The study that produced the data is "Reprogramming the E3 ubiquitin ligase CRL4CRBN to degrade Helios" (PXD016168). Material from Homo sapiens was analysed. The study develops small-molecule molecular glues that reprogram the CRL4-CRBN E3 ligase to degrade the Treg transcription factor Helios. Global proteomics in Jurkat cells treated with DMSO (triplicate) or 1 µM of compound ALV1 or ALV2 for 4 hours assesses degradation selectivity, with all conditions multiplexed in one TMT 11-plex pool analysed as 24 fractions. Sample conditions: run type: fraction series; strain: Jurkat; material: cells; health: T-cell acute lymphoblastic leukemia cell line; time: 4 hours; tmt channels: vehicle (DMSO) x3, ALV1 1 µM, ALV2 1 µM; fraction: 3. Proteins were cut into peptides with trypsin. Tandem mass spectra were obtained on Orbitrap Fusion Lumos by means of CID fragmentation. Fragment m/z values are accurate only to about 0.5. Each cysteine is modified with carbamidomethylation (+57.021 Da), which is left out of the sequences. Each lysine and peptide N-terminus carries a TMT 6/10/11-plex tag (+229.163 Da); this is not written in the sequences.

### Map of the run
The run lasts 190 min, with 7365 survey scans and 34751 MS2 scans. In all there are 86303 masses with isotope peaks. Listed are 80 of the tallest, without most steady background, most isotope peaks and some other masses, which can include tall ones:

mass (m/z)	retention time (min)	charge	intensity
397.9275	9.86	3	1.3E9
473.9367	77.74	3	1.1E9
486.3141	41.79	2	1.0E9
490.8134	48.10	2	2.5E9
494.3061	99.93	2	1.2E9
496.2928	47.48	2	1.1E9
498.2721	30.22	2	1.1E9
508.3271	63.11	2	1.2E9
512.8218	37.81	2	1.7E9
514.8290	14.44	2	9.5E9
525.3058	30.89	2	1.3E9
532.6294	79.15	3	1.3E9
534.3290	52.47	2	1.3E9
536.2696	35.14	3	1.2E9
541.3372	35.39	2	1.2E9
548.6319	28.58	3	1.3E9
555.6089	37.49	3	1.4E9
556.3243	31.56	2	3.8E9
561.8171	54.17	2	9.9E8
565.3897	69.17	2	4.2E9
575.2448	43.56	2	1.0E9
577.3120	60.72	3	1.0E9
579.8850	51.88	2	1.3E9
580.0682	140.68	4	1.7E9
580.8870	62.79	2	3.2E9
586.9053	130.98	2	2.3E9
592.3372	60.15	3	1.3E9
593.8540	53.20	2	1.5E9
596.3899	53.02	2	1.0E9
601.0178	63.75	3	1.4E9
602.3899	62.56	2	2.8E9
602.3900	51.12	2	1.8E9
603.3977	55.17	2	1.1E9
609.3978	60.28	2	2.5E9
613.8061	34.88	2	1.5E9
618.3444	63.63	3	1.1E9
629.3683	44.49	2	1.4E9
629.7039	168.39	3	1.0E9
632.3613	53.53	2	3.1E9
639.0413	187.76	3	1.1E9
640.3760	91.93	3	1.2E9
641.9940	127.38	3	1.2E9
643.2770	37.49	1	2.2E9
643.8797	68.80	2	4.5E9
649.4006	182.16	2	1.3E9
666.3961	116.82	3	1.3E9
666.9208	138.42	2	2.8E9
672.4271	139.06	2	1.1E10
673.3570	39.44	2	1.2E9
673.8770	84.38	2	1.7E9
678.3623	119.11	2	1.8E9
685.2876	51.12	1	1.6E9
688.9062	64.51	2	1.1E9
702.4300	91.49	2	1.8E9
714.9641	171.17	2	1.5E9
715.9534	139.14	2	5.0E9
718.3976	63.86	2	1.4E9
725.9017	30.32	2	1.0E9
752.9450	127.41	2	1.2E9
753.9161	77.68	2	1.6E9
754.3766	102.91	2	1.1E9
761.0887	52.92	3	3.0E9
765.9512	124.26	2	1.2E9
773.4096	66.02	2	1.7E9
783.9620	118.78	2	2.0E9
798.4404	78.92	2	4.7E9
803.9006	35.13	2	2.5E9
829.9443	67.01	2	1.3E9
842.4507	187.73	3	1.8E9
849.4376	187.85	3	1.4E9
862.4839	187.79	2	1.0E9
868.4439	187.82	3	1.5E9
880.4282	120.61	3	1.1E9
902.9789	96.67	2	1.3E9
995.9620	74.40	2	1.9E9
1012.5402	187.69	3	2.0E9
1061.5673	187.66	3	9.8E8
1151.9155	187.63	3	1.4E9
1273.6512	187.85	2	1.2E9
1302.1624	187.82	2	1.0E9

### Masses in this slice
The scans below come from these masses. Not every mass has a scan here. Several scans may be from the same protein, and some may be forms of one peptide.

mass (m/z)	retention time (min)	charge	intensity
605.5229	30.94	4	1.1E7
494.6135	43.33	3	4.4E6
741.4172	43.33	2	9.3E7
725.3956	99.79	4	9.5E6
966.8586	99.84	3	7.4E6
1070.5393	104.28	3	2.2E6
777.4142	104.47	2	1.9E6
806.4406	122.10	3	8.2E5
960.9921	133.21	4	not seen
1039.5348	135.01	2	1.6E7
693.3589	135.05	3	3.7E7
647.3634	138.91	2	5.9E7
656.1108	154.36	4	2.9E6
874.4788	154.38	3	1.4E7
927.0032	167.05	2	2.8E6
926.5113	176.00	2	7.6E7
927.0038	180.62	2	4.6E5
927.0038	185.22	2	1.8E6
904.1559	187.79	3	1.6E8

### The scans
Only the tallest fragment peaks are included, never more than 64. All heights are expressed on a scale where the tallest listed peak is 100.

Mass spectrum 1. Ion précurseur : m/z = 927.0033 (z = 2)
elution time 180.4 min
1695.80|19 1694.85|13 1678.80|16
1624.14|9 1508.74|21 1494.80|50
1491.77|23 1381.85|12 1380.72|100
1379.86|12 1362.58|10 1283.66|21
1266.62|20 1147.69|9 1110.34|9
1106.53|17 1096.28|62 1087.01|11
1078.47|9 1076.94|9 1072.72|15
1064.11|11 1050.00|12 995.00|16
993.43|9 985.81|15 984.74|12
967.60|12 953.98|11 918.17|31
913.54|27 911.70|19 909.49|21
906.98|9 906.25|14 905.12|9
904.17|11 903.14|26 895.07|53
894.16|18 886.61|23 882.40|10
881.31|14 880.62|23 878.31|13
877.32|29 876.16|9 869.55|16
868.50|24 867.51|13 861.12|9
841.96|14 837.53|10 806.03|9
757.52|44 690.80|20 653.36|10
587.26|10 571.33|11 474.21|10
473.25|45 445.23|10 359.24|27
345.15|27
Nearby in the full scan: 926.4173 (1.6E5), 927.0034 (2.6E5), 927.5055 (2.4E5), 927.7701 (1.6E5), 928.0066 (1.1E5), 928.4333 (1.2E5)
Potential peptides:
  DQPPNSVEGLLN(+0.98)ALR (99%)
Source protein: CYFIP-related Rac1 interactor B (CYRIB, Q9NUQ9)
Annotated peaks:
- y13, 1380.72
- b12, 1494.80
- b2, 473.25
- y7, 757.52
- precursor-18^2, 918.17
- y3, 359.24
- b1, 345.15
- b6 or y8-18, 868.50
- y14-17, 1491.77
- y8, 886.61
- y12, 1283.66
- y14, 1508.74
- y13^2, 690.80
- b10, 1266.62
- b14, 1678.80
- y10, 1072.72
- b7 or y9-18, 967.60
- b11, 1379.86
- y13 isotope, 1381.85
- a2, 445.23
- y4, 474.21
- y5, 587.26
- b8-18, 1078.47

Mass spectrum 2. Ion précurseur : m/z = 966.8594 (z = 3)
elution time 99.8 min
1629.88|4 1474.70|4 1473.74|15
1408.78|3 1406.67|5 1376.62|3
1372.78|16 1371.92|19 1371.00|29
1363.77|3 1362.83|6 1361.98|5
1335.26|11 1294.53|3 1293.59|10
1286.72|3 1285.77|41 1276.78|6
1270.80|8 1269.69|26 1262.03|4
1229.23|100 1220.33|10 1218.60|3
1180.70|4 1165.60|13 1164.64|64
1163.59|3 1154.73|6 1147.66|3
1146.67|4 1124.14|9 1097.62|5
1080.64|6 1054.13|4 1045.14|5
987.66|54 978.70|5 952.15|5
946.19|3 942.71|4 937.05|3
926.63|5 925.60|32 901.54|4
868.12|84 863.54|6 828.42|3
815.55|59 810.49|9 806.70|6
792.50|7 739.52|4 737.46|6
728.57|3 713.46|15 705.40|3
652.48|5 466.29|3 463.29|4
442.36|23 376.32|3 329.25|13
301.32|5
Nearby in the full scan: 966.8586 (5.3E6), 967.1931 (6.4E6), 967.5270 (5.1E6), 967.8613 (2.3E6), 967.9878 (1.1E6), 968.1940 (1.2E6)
Potential peptides:
  VLPLSADTAGDRPPDSLTASNQSK (99%)
Source protein: Cysteine protease ATG4A (ATG4A, Q8WYN0)
Annotated peaks:
- y22^2, 1229.23
- b15^2, 868.12
- y9, 1164.64
- y13^2, 815.55
- y17^2, 987.66
- y23^2, 1285.77
- b7, 925.60
- b11, 1269.69
- b2, 442.36
- b12^2, 713.46
- y12, 1473.74
- b1, 329.25
- y9 isotope, 1165.60
- y22-18^2, 1220.33
- y20^2, 1124.14
- b6 or b14^2, 810.49
- b11 isotope, 1270.80
- y12^2, 737.46
- y23-18^2, 1276.78
- y6, 863.54
- b7 isotope, 926.63
- a1, 301.32
- b4, 652.48
- y12 isotope, 1474.70
- y21^2, 1180.70
- y13, 1629.88
- y15^2, 901.54
- b19^2, 1054.13
- y2, 463.29
- b5, 739.52
- y9-18, 1146.67
- y4, 705.40
- y1, 376.32
- b12-17, 1408.78
- b22^2, 1218.60
- y16^2, 937.05
- y11, 1376.62

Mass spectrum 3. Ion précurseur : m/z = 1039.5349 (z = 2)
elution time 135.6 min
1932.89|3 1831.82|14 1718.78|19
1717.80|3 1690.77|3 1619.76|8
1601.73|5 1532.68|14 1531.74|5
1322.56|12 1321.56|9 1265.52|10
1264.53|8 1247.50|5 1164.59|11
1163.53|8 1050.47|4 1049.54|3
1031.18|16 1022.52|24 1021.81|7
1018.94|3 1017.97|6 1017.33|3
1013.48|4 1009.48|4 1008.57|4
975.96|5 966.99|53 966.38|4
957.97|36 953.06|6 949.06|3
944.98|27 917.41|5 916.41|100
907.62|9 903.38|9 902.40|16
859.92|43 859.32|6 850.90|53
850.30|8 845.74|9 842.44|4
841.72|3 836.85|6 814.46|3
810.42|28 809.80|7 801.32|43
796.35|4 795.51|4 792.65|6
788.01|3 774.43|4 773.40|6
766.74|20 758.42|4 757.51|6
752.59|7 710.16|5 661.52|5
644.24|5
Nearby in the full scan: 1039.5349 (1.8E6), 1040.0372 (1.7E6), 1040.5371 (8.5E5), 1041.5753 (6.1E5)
Potential peptides:
  REEEEFNTGPLSVLTQ (99%)
Source protein: Small nuclear ribonucleoprotein Sm D2 (SNRPD2, P62316)
Annotated peaks:
- b14^2, 916.41
- b15^2, 966.99
- b13^2, 859.92
- b11^2, 766.74
- b5, 902.40
- b5 isotope, 903.38
- b9, 1321.56
- b7, 1163.53
- b8, 1264.53
- b4, 773.40
- y7, 757.51
- b3, 644.24
- b8-17, 1247.50
- b11, 1531.74
- b12-17, 1601.73
- b4 isotope, 774.43
- y8, 814.46
- b6, 1049.54
- b13, 1717.80

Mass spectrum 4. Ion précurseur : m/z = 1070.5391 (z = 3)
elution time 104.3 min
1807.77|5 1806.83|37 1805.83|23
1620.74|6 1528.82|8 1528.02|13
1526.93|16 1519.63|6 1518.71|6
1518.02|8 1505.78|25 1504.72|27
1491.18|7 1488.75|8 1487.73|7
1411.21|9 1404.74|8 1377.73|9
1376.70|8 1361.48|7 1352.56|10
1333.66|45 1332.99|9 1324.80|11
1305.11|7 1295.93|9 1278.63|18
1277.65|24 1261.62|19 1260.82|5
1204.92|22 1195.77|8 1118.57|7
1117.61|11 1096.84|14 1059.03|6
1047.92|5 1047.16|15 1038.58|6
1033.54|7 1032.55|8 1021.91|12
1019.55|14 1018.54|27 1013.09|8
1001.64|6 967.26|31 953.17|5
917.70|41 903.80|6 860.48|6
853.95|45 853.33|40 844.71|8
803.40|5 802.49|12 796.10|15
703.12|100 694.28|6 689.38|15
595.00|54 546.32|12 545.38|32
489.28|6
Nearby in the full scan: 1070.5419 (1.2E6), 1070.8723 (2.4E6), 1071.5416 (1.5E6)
Potential peptides:
  SLDNKGDTDGEDQVCVSEISIVTNR (99%)
Source protein: Aftiphilin (AFTPH, Q6ULP2)
Annotated peaks:
- b9^2, 703.12
- b7^2, 595.00
- b13^2, 917.70
- b12^2, 853.33
- b3, 545.38
- b14^2, 967.26
- y9, 1018.54
- y13, 1504.72
- y13 isotope, 1505.78
- y11, 1277.65
- y16, 1805.83
- b18^2, 1204.92
- y11 isotope, 1278.63
- b11^2, 796.10
- y6, 689.38
- b15^2, 1047.16
- b16^2, 1096.84
- y9 isotope, 1019.55
- b3 isotope, 546.32
- y7, 802.49
- y10, 1117.61
- y22^2, 1332.99
- y12, 1376.70
- y13-17 isotope, 1488.75
- b18-18^2, 1195.77
- b9, 1404.74
- y13-17, 1487.73
- b20^2, 1305.11
- y10 isotope, 1118.57
- b21^2, 1361.48
- b24^2, 1518.71
- y4, 489.28
- y7 isotope, 803.40

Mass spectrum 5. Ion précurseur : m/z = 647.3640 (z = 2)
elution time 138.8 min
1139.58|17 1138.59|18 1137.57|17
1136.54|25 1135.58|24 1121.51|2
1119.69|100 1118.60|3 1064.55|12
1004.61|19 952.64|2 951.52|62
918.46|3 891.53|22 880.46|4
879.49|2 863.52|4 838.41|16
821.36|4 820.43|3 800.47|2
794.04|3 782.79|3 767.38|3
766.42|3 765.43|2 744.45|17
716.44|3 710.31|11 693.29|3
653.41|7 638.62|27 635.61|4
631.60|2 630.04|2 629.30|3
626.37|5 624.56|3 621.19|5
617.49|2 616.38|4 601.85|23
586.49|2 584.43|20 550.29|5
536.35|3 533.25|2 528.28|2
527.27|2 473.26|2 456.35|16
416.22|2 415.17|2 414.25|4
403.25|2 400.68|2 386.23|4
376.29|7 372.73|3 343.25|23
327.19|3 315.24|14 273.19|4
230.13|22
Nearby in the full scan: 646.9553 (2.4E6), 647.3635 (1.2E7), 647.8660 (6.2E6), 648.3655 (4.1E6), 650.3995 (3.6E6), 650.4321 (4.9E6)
Potential peptides:
  ILQCFLDR (99%)
Source protein: Cysteine protease ATG4A (ATG4A, Q8WYN0)
Annotated peaks:
- b7, 1119.69
- y7, 951.52
- precursor-18^2, 638.62
- b1, 343.25
- b5, 891.53
- b3, 584.43
- b6, 1004.61
- b4, 744.45
- b2, 456.35
- y6, 838.41
- a1, 315.24
- y5, 710.31
- y4, 550.29
- y6-17, 821.36
- y2-17, 273.19
- a5, 863.52
- y3-17, 386.23
- y6-18, 820.43
- y5-17, 693.29
- a4, 716.44
- y4-17, 533.25
- y3, 403.25
- y7 isotope, 952.64

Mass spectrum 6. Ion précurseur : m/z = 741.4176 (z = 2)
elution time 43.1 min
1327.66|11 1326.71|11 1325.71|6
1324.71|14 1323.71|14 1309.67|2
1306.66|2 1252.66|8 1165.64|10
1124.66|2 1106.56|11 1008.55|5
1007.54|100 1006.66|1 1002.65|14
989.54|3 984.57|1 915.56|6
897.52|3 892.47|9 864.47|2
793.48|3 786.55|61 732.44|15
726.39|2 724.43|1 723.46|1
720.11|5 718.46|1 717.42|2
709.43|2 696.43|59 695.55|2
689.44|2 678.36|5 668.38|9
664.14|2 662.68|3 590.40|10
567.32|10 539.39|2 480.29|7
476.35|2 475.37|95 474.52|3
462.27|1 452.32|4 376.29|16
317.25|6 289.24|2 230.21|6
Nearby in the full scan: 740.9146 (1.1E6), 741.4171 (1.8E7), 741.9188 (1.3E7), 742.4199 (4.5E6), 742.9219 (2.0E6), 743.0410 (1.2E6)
Potential peptides:
  SYSEPVDVK (99%)
Source protein: Thymocyte selection-associated high mobility group box protein TOX (TOX, O94900)
Annotated peaks:
- b7, 1007.54
- y2, 475.37
- y5, 786.55
- b4, 696.43
- y1, 376.29
- precursor-18^2, 732.44
- y7, 1002.65
- b8, 1106.56
- y3, 590.40
- b3, 567.32
- y8, 1165.64
- a4, 668.38
- b6, 892.47
- b2, 480.29
- b1, 317.25
- y6, 915.56
- b7 isotope, 1008.55
- b4-18, 678.36
- a2, 452.32
- y6-18, 897.52
- b5, 793.48
- b7-18, 989.54
- a6, 864.47
- y4, 689.44
- y2 isotope, 476.35
- a1, 289.24
- b2-18, 462.27
- y7-18, 984.57

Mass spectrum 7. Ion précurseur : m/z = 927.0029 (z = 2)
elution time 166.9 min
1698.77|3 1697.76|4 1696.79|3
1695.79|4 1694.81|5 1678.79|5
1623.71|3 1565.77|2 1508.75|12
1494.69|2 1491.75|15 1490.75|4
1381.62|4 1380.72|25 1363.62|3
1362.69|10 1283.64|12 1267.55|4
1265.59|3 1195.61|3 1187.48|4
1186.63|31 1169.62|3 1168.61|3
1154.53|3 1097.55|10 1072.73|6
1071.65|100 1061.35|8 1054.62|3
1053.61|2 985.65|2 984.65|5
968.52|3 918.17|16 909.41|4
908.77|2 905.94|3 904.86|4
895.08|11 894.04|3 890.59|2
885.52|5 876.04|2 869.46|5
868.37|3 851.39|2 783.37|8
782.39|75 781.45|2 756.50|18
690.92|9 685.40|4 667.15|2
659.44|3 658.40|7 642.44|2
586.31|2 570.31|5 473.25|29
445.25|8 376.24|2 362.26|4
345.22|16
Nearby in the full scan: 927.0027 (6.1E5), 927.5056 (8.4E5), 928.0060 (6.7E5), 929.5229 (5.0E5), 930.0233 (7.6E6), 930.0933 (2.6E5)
Same precursor as scan 1, but 14 min earlier. A modification may sit on another residue here, which would move the fragments between the two sites. Recurring here: scan 1's b1, b12, b14, y12, y13^2 and y14.
Potential peptides:
  DQPPN(+0.98)SVEGLLNALR (99%)
Source protein: CYFIP-related Rac1 interactor B (CYRIB, Q9NUQ9)
Annotated peaks:
- y10, 1071.65
- b5, 782.39
- y11, 1186.63
- y4 or b2, 473.25
- y13 or b11, 1380.72
- y7, 756.50
- precursor-18^2, 918.17
- b1, 345.22
- y14-17, 1491.75
- y12, 1283.64
- y14, 1508.75
- b8, 1097.55
- b11-18 or y13-18, 1362.69
- y13^2, 690.92
- a2, 445.25
- b5 isotope, 783.37
- y10 isotope, 1072.73
- y9, 984.65
- y8, 885.52
- b14, 1678.79
- b6, 869.46
- b3, 570.31
- y14-18, 1490.75
- b10, 1267.55
- y11 isotope, 1187.48
- b9, 1154.53
- y10-17, 1054.62
- y11-18, 1168.61
- y12-18, 1265.59
- b7, 968.52
- y10-18, 1053.61
- y12^2, 642.44
- y9 isotope, 985.65
- b12, 1494.69
- b13, 1565.77
- b6-18, 851.39
- y5, 586.31

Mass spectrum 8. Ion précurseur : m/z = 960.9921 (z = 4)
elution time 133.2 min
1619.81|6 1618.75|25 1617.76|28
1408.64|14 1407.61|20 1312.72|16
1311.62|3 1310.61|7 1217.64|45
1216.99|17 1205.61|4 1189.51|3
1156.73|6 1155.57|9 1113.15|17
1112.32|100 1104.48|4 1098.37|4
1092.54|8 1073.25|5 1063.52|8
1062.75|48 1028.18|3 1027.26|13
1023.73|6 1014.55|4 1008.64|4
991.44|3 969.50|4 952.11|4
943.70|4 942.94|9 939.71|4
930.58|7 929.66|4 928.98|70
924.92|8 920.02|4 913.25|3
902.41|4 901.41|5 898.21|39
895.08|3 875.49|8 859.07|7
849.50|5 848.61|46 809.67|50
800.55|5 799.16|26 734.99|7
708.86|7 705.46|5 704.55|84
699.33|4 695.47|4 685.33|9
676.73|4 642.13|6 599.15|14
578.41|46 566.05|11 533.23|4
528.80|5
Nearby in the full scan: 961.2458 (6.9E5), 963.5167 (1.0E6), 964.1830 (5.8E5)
Potential peptides:
  ERPESPMVPSEQVVEEAVPLPPQALTTSQDGHR as its M+1 isotope (90%)
Source protein: FK506-binding protein 15 (FKBP15, Q5T1M5)
Annotated peaks:
- b18^2, 1112.32
- y13^2, 704.55
- y26^3, 928.98
- y15^2, 809.67
- b17^2, 1062.75
- b13^2, 848.61
- b8^2, 578.41
- b14^2, 898.21
- y15, 1617.76
- b12^2, 799.16
- y15 isotope, 1618.75
- y13, 1407.61
- b20^2, 1216.99
- y13 isotope, 1408.64
- b16^2, 1027.26
- b8, 1155.57
- y12, 1310.61
- b11^2, 734.99
- y16^2, 859.07
- y19^2, 1023.73
- b8 isotope, 1156.73
- b7^2, 528.80
- y8, 901.41
- y20^2, 1073.25
- y6, 699.33
- y12 isotope, 1311.62

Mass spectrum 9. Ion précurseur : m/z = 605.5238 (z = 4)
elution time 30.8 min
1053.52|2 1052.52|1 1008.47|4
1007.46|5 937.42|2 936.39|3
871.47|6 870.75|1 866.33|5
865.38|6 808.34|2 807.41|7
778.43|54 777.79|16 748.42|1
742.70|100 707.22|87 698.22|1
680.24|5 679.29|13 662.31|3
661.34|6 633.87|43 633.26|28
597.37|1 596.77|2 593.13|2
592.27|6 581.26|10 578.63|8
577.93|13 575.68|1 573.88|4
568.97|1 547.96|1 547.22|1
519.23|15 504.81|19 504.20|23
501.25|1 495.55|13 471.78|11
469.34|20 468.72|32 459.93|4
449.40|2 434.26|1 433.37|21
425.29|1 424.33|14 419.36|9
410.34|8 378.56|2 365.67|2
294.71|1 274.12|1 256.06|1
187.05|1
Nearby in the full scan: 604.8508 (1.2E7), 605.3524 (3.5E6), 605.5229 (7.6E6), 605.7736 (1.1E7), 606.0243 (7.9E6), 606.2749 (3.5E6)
Potential peptides:
  DSCSWAAFGDQQATESHHR (99%)
Source protein: Aftiphilin (AFTPH, Q6ULP2)
Annotated peaks:
- y13^2, 742.70
- y12^2, 707.22
- b6^2, 468.72
- y11^2, 633.26
- b7^2, 504.20
- b5^2, 433.37
- y14^2, 777.79
- y4-17 or y14^3, 519.23
- b8^2, 577.93
- y13^3, 495.55
- b4, 679.29
- y12^3, 471.78
- y15^3, 581.26
- y7^2, 419.36
- b3, 592.27
- b5, 865.38
- b4-18, 661.34
- b7, 1007.46
- b4 isotope, 680.24
- b7 isotope, 1008.47
- b6, 936.39
- b4-18 isotope, 662.31
- b3 isotope, 593.13

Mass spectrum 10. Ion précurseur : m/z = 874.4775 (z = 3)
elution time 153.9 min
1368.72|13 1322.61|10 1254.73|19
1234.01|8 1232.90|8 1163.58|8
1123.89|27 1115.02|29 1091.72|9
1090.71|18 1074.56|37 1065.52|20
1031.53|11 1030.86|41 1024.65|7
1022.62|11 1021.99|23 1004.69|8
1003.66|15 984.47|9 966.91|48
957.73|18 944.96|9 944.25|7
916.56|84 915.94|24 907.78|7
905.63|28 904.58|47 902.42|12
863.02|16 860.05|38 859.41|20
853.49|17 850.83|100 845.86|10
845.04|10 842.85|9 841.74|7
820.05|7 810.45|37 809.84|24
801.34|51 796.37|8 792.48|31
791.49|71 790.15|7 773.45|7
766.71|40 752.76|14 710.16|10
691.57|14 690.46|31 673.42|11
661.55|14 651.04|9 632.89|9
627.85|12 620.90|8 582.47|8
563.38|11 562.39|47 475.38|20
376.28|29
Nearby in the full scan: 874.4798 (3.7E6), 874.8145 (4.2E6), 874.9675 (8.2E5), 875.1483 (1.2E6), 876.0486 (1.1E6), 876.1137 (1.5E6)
Relative to scan 3, this peptide measures about 543.36 Da heavier. The peaks in common include scan 3's b5, b7, b11^2 and b15^2.
Potential peptides:
  REEEEFNTGPLSVLTQSVK (99%)
Source protein: Small nuclear ribonucleoprotein Sm D2 (SNRPD2, P62316)
Annotated peaks:
- y5, 791.49
- b15^2, 966.91
- y3, 562.39
- y6, 904.58
- b16^2, 1030.86
- b11^2, 766.71
- y4, 690.46
- y5 isotope, 792.48
- y1, 376.28
- y6 isotope, 905.63
- b18^2, 1123.89
- b14^2 or y15-18^2, 915.94
- b12^2, 809.84
- b16-17^2 or b16-18^2, 1021.99
- b17-17^2 or b17-18^2, 1065.52
- b13^2, 859.41
- y2, 475.38
- b15-18^2, 957.73
- y8, 1090.71
- y7, 1003.66
- b9^2, 661.55
- y4 isotope, 691.57
- b5, 902.42
- y3 isotope, 563.38
- y4-17, 673.42
- b6-18, 1031.53
- b10^2, 710.16
- b8^2, 632.89
- y8 isotope, 1091.72
- y10^2, 651.04
- y7 isotope, 1004.69
- b7, 1163.58
- b7^2, 582.47

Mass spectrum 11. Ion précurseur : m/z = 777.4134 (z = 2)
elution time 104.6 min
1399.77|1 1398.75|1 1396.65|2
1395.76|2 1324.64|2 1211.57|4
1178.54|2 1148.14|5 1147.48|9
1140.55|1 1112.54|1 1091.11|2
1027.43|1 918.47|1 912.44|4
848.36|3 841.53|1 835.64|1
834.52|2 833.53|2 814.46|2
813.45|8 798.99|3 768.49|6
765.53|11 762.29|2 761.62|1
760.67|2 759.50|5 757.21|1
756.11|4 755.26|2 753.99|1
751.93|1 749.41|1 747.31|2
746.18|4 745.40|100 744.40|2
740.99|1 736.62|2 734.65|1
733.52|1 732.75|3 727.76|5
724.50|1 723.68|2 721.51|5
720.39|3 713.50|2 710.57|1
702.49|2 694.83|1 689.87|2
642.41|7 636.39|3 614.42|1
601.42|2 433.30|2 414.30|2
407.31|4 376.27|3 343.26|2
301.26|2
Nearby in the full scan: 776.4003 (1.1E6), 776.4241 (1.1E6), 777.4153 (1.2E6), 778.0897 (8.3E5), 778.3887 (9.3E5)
Potential peptides:
  LALDM(+15.99)EINAYR (90%)
Source protein: Lamin-B2 (LMNB2, Q03252)
Annotated peaks:
- y6, 765.53
- b4, 642.41
- precursor-18^2, 768.49
- y7, 912.44
- y10, 1211.57
- y5, 636.39
- b1, 343.26

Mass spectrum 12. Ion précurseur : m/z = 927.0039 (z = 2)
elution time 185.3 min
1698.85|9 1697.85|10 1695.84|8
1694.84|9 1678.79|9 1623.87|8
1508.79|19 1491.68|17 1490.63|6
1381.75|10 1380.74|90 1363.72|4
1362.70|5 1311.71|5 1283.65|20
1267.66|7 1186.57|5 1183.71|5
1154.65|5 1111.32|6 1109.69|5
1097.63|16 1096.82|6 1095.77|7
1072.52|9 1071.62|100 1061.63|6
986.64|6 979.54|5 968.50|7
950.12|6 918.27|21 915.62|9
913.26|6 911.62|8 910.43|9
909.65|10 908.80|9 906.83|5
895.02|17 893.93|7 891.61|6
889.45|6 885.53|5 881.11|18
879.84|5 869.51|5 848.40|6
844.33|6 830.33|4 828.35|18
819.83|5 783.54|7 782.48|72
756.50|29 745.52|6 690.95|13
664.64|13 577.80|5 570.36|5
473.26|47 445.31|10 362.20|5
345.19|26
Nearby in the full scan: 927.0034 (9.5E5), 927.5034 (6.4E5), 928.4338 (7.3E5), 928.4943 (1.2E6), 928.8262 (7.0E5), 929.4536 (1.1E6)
The same precursor as scan 1, but 5 min later. A modification may sit on another residue here, which would move the fragments between the two sites. Recurring here: scan 1's b1, b14, y12, y13, y13^2 and y14.
Potential peptides:
  DQPPN(+0.98)SVEGLLNALR (99%)
Source protein: CYFIP-related Rac1 interactor B (CYRIB, Q9NUQ9)
Annotated peaks:
- y10, 1071.62
- y13, 1380.74
- b5, 782.48
- y4 or b2, 473.26
- y7, 756.50
- b1, 345.19
- precursor-18^2, 918.27
- y12, 1283.65
- y14, 1508.79
- b8, 1097.63
- y13^2, 690.95
- y13 isotope, 1381.75
- a2, 445.31
- b14, 1678.79
- y10 isotope, 1072.52
- b7, 968.50
- b5 isotope, 783.54
- b10, 1267.66
- b3, 570.36
- b9, 1154.65
- y11, 1186.57
- y8, 885.53
- b6, 869.51

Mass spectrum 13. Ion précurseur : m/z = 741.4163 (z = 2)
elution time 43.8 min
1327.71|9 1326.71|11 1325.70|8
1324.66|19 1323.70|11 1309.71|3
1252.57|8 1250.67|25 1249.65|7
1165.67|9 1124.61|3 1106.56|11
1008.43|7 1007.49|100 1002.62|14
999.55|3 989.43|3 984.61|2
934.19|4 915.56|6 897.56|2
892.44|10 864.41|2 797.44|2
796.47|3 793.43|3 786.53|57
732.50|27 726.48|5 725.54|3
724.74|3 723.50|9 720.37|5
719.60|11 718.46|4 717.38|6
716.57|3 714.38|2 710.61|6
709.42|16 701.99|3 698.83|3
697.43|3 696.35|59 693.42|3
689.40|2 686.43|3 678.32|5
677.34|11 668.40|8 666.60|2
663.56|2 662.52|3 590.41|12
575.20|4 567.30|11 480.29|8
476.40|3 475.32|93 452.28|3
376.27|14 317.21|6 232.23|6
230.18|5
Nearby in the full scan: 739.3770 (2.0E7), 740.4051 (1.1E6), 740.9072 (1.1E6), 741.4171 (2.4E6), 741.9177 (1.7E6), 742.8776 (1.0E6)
The same precursor as scan 6. Shared peaks include scan 6's y1, y2, y3, y4, y5, y6, y7 and y8.
Potential peptides:
  SYSEPVDVK (99%)
Source protein: Thymocyte selection-associated high mobility group box protein TOX (TOX, O94900)
Annotated peaks:
- b7, 1007.49
- y2, 475.32
- b4, 696.35
- y5, 786.53
- precursor-18^2, 732.50
- y1, 376.27
- y7, 1002.62
- y3, 590.41
- b3, 567.30
- b8, 1106.56
- b6, 892.44
- y8, 1165.67
- b2, 480.29
- a4, 668.40
- b7 isotope, 1008.43
- y6, 915.56
- b1, 317.21
- b4 isotope, 697.43
- a2, 452.28
- b5, 793.43
- b7-18, 989.43
- y2 isotope, 476.40
- y4, 689.40
- y7-18, 984.61
- y6-18, 897.56

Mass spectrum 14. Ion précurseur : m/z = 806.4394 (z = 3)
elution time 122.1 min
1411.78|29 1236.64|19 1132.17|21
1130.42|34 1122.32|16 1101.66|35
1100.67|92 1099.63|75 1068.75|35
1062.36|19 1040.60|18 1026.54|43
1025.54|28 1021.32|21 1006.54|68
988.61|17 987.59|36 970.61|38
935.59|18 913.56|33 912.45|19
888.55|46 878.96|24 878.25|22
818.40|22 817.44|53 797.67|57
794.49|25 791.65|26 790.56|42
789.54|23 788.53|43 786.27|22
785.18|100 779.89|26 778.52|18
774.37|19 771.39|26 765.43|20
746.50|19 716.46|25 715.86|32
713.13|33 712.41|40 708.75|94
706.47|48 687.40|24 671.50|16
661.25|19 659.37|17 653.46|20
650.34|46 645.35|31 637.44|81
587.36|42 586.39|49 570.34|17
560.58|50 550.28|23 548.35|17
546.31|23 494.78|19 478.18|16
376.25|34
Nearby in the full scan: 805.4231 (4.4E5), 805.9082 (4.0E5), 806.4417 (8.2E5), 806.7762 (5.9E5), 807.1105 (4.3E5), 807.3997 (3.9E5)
Potential peptides:
  TAPATM(+15.99)STPTILVATAVHAYR (99%)
Source protein: FK506-binding protein 15 (FKBP15, Q5T1M5)
Annotated peaks:
- y10, 1100.67
- b8, 1006.54
- y7, 817.44
- y13^2, 706.47
- y8, 888.55
- y9, 987.59
- y10 isotope, 1101.66
- b12^2, 715.86
- y5, 645.35
- y13, 1411.78
- y6, 716.46
- y4, 546.31
- b16-18^2, 878.25
- b13^2, 765.43
- b5-18, 653.46
- b19^2, 1040.60
- y9 isotope, 988.61
- b4, 570.34
- b11^2, 659.37
- b5, 671.50
- b20^2, 1122.32

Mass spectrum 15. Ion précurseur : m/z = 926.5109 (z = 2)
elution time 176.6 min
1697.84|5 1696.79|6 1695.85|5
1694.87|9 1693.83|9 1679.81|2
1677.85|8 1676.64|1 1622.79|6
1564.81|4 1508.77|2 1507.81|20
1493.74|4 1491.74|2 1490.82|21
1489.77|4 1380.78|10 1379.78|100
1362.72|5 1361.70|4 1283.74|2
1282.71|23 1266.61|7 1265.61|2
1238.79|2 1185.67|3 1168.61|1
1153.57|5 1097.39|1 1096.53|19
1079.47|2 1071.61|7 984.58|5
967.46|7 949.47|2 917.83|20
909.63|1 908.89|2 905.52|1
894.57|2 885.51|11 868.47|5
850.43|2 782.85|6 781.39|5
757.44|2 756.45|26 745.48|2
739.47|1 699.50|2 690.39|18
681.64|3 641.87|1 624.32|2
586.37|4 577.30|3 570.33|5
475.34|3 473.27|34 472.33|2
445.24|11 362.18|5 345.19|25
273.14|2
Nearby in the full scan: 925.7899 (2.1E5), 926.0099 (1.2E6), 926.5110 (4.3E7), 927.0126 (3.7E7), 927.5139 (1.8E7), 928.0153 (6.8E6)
Compared with scan 7, this peptide measures about 0.98 Da lighter. Shared peaks include that scan's b1, b3, y5, y7, y8, y9 and y10.
Potential peptides:
  DQPPNSVEGLLNALR (99%)
Source protein: CYFIP-related Rac1 interactor B (CYRIB, Q9NUQ9)
Annotated peaks:
- y13, 1379.78
- y4 or b2, 473.27
- y7, 756.45
- b1, 345.19
- y12, 1282.71
- y14-17, 1490.82
- y14, 1507.81
- precursor-18^2, 917.83
- b8, 1096.53
- y13^2, 690.39
- y8, 885.51
- a2, 445.24
- y13 isotope, 1380.78
- b14, 1677.85
- y10, 1071.61
- b7, 967.46
- b10, 1266.61
- b9, 1153.57
- b3, 570.33
- b5, 781.39
- y9, 984.58
- b13, 1564.81
- y14-18, 1489.77
- b12, 1493.74
- y5, 586.37
- y11, 1185.67
- y12 isotope, 1283.74
- y14-18^2, 745.48
- y7 isotope, 757.44
- b8-17, 1079.47
- b6-18, 850.43
- y14-17 isotope, 1491.74
- y14 isotope, 1508.77
- y6, 699.50
- b7-18, 949.47
- b8 isotope, 1097.39

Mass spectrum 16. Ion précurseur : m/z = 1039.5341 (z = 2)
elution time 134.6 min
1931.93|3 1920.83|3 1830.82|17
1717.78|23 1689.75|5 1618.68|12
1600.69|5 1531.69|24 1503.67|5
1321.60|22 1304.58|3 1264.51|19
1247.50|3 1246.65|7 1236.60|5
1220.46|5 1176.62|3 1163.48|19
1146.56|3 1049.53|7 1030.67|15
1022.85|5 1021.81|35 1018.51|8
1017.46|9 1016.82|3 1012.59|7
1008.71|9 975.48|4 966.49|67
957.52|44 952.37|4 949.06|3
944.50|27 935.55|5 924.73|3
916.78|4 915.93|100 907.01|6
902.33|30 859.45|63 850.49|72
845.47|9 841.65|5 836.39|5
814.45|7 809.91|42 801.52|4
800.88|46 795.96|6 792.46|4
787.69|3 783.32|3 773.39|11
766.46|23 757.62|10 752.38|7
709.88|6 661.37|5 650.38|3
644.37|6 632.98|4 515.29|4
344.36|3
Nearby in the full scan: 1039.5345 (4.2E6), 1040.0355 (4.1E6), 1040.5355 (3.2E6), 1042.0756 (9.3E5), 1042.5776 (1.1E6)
Same precursor as scan 3. Recurring here: scan 3's b9, b11, b11^2, b13, b13^2, b14^2, b15^2 and y8.
Potential peptides:
  REEEEFNTGPLSVLTQ (99%)
Source protein: Small nuclear ribonucleoprotein Sm D2 (SNRPD2, P62316)
Annotated peaks:
- b14^2, 915.93
- b13-18^2, 850.49
- b15^2, 966.49
- b13^2, 859.45
- b12-18^2, 800.88
- b15-18^2, 957.52
- b12^2, 809.91
- b5, 902.33
- b11, 1531.69
- b13, 1717.78
- b11^2, 766.46
- b9, 1321.60
- b8, 1264.51
- b7, 1163.48
- b14, 1830.82
- precursor-18^2, 1030.67
- b12, 1618.68
- b4, 773.39
- y10-17, 1012.59
- b6, 1049.53
- b8-18, 1246.65
- y8, 814.45
- b3, 644.37
- a11, 1503.67
- b12-18, 1600.69
- b9^2, 661.37
- a8, 1236.60
- a13, 1689.75
- b2, 515.29
- b7-17, 1146.56
- b15, 1931.93
- y11, 1176.62
- b9-17, 1304.58

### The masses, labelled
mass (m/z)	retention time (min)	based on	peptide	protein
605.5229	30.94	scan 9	DSCSWAAFGDQQATESHHR	AFTPH
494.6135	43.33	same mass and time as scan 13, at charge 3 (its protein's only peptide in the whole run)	SYSEPVDVK	TOX (rests on one peptide)
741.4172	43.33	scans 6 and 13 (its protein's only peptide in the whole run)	SYSEPVDVK	TOX (rests on one peptide)
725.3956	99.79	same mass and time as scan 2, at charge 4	VLPLSADTAGDRPPDSLTASNQSK	ATG4A
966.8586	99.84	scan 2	VLPLSADTAGDRPPDSLTASNQSK	ATG4A
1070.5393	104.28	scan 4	SLDNKGDTDGEDQVCVSEISIVTNR	AFTPH
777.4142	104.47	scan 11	LALDM(+15.99)EINAYR	LMNB2
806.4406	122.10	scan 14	TAPATM(+15.99)STPTILVATAVHAYR	FKBP15
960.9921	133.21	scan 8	ERPESPMVPSEQVVEEAVPLPPQALTTSQDGHR as its M+1 isotope	FKBP15
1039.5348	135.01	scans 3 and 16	REEEEFNTGPLSVLTQ	SNRPD2
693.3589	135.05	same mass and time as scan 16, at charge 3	REEEEFNTGPLSVLTQ	SNRPD2
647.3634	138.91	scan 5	ILQCFLDR	ATG4A
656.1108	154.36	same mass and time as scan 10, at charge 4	REEEEFNTGPLSVLTQSVK	SNRPD2
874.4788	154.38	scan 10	REEEEFNTGPLSVLTQSVK	SNRPD2
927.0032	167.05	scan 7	DQPPN(+0.98)SVEGLLNALR	CYRIB
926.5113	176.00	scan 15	DQPPNSVEGLLNALR	CYRIB
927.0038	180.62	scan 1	DQPPNSVEGLLN(+0.98)ALR	CYRIB
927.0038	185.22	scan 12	DQPPN(+0.98)SVEGLLNALR	CYRIB
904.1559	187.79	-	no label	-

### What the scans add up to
- Scans 2 and 5: 2 peptides of Cysteine protease ATG4A (ATG4A, Q8WYN0). These scans cover residues 114-121 and 188-211 of its 398 residues.
- Scans 3, 10 and 16: 2 peptides of Small nuclear ribonucleoprotein Sm D2 (SNRPD2, P62316). These scans cover residues 19-37 of its 118 residues.
- Scans 4 and 9: 2 peptides of Aftiphilin (AFTPH, Q6ULP2). These scans cover residues 284-308 and 581-599 of its 936 residues.
- Scans 8 and 14: 2 peptides of FK506-binding protein 15 (FKBP15, Q5T1M5). These scans cover residues 64-84 and 975-1007 of its 1219 residues.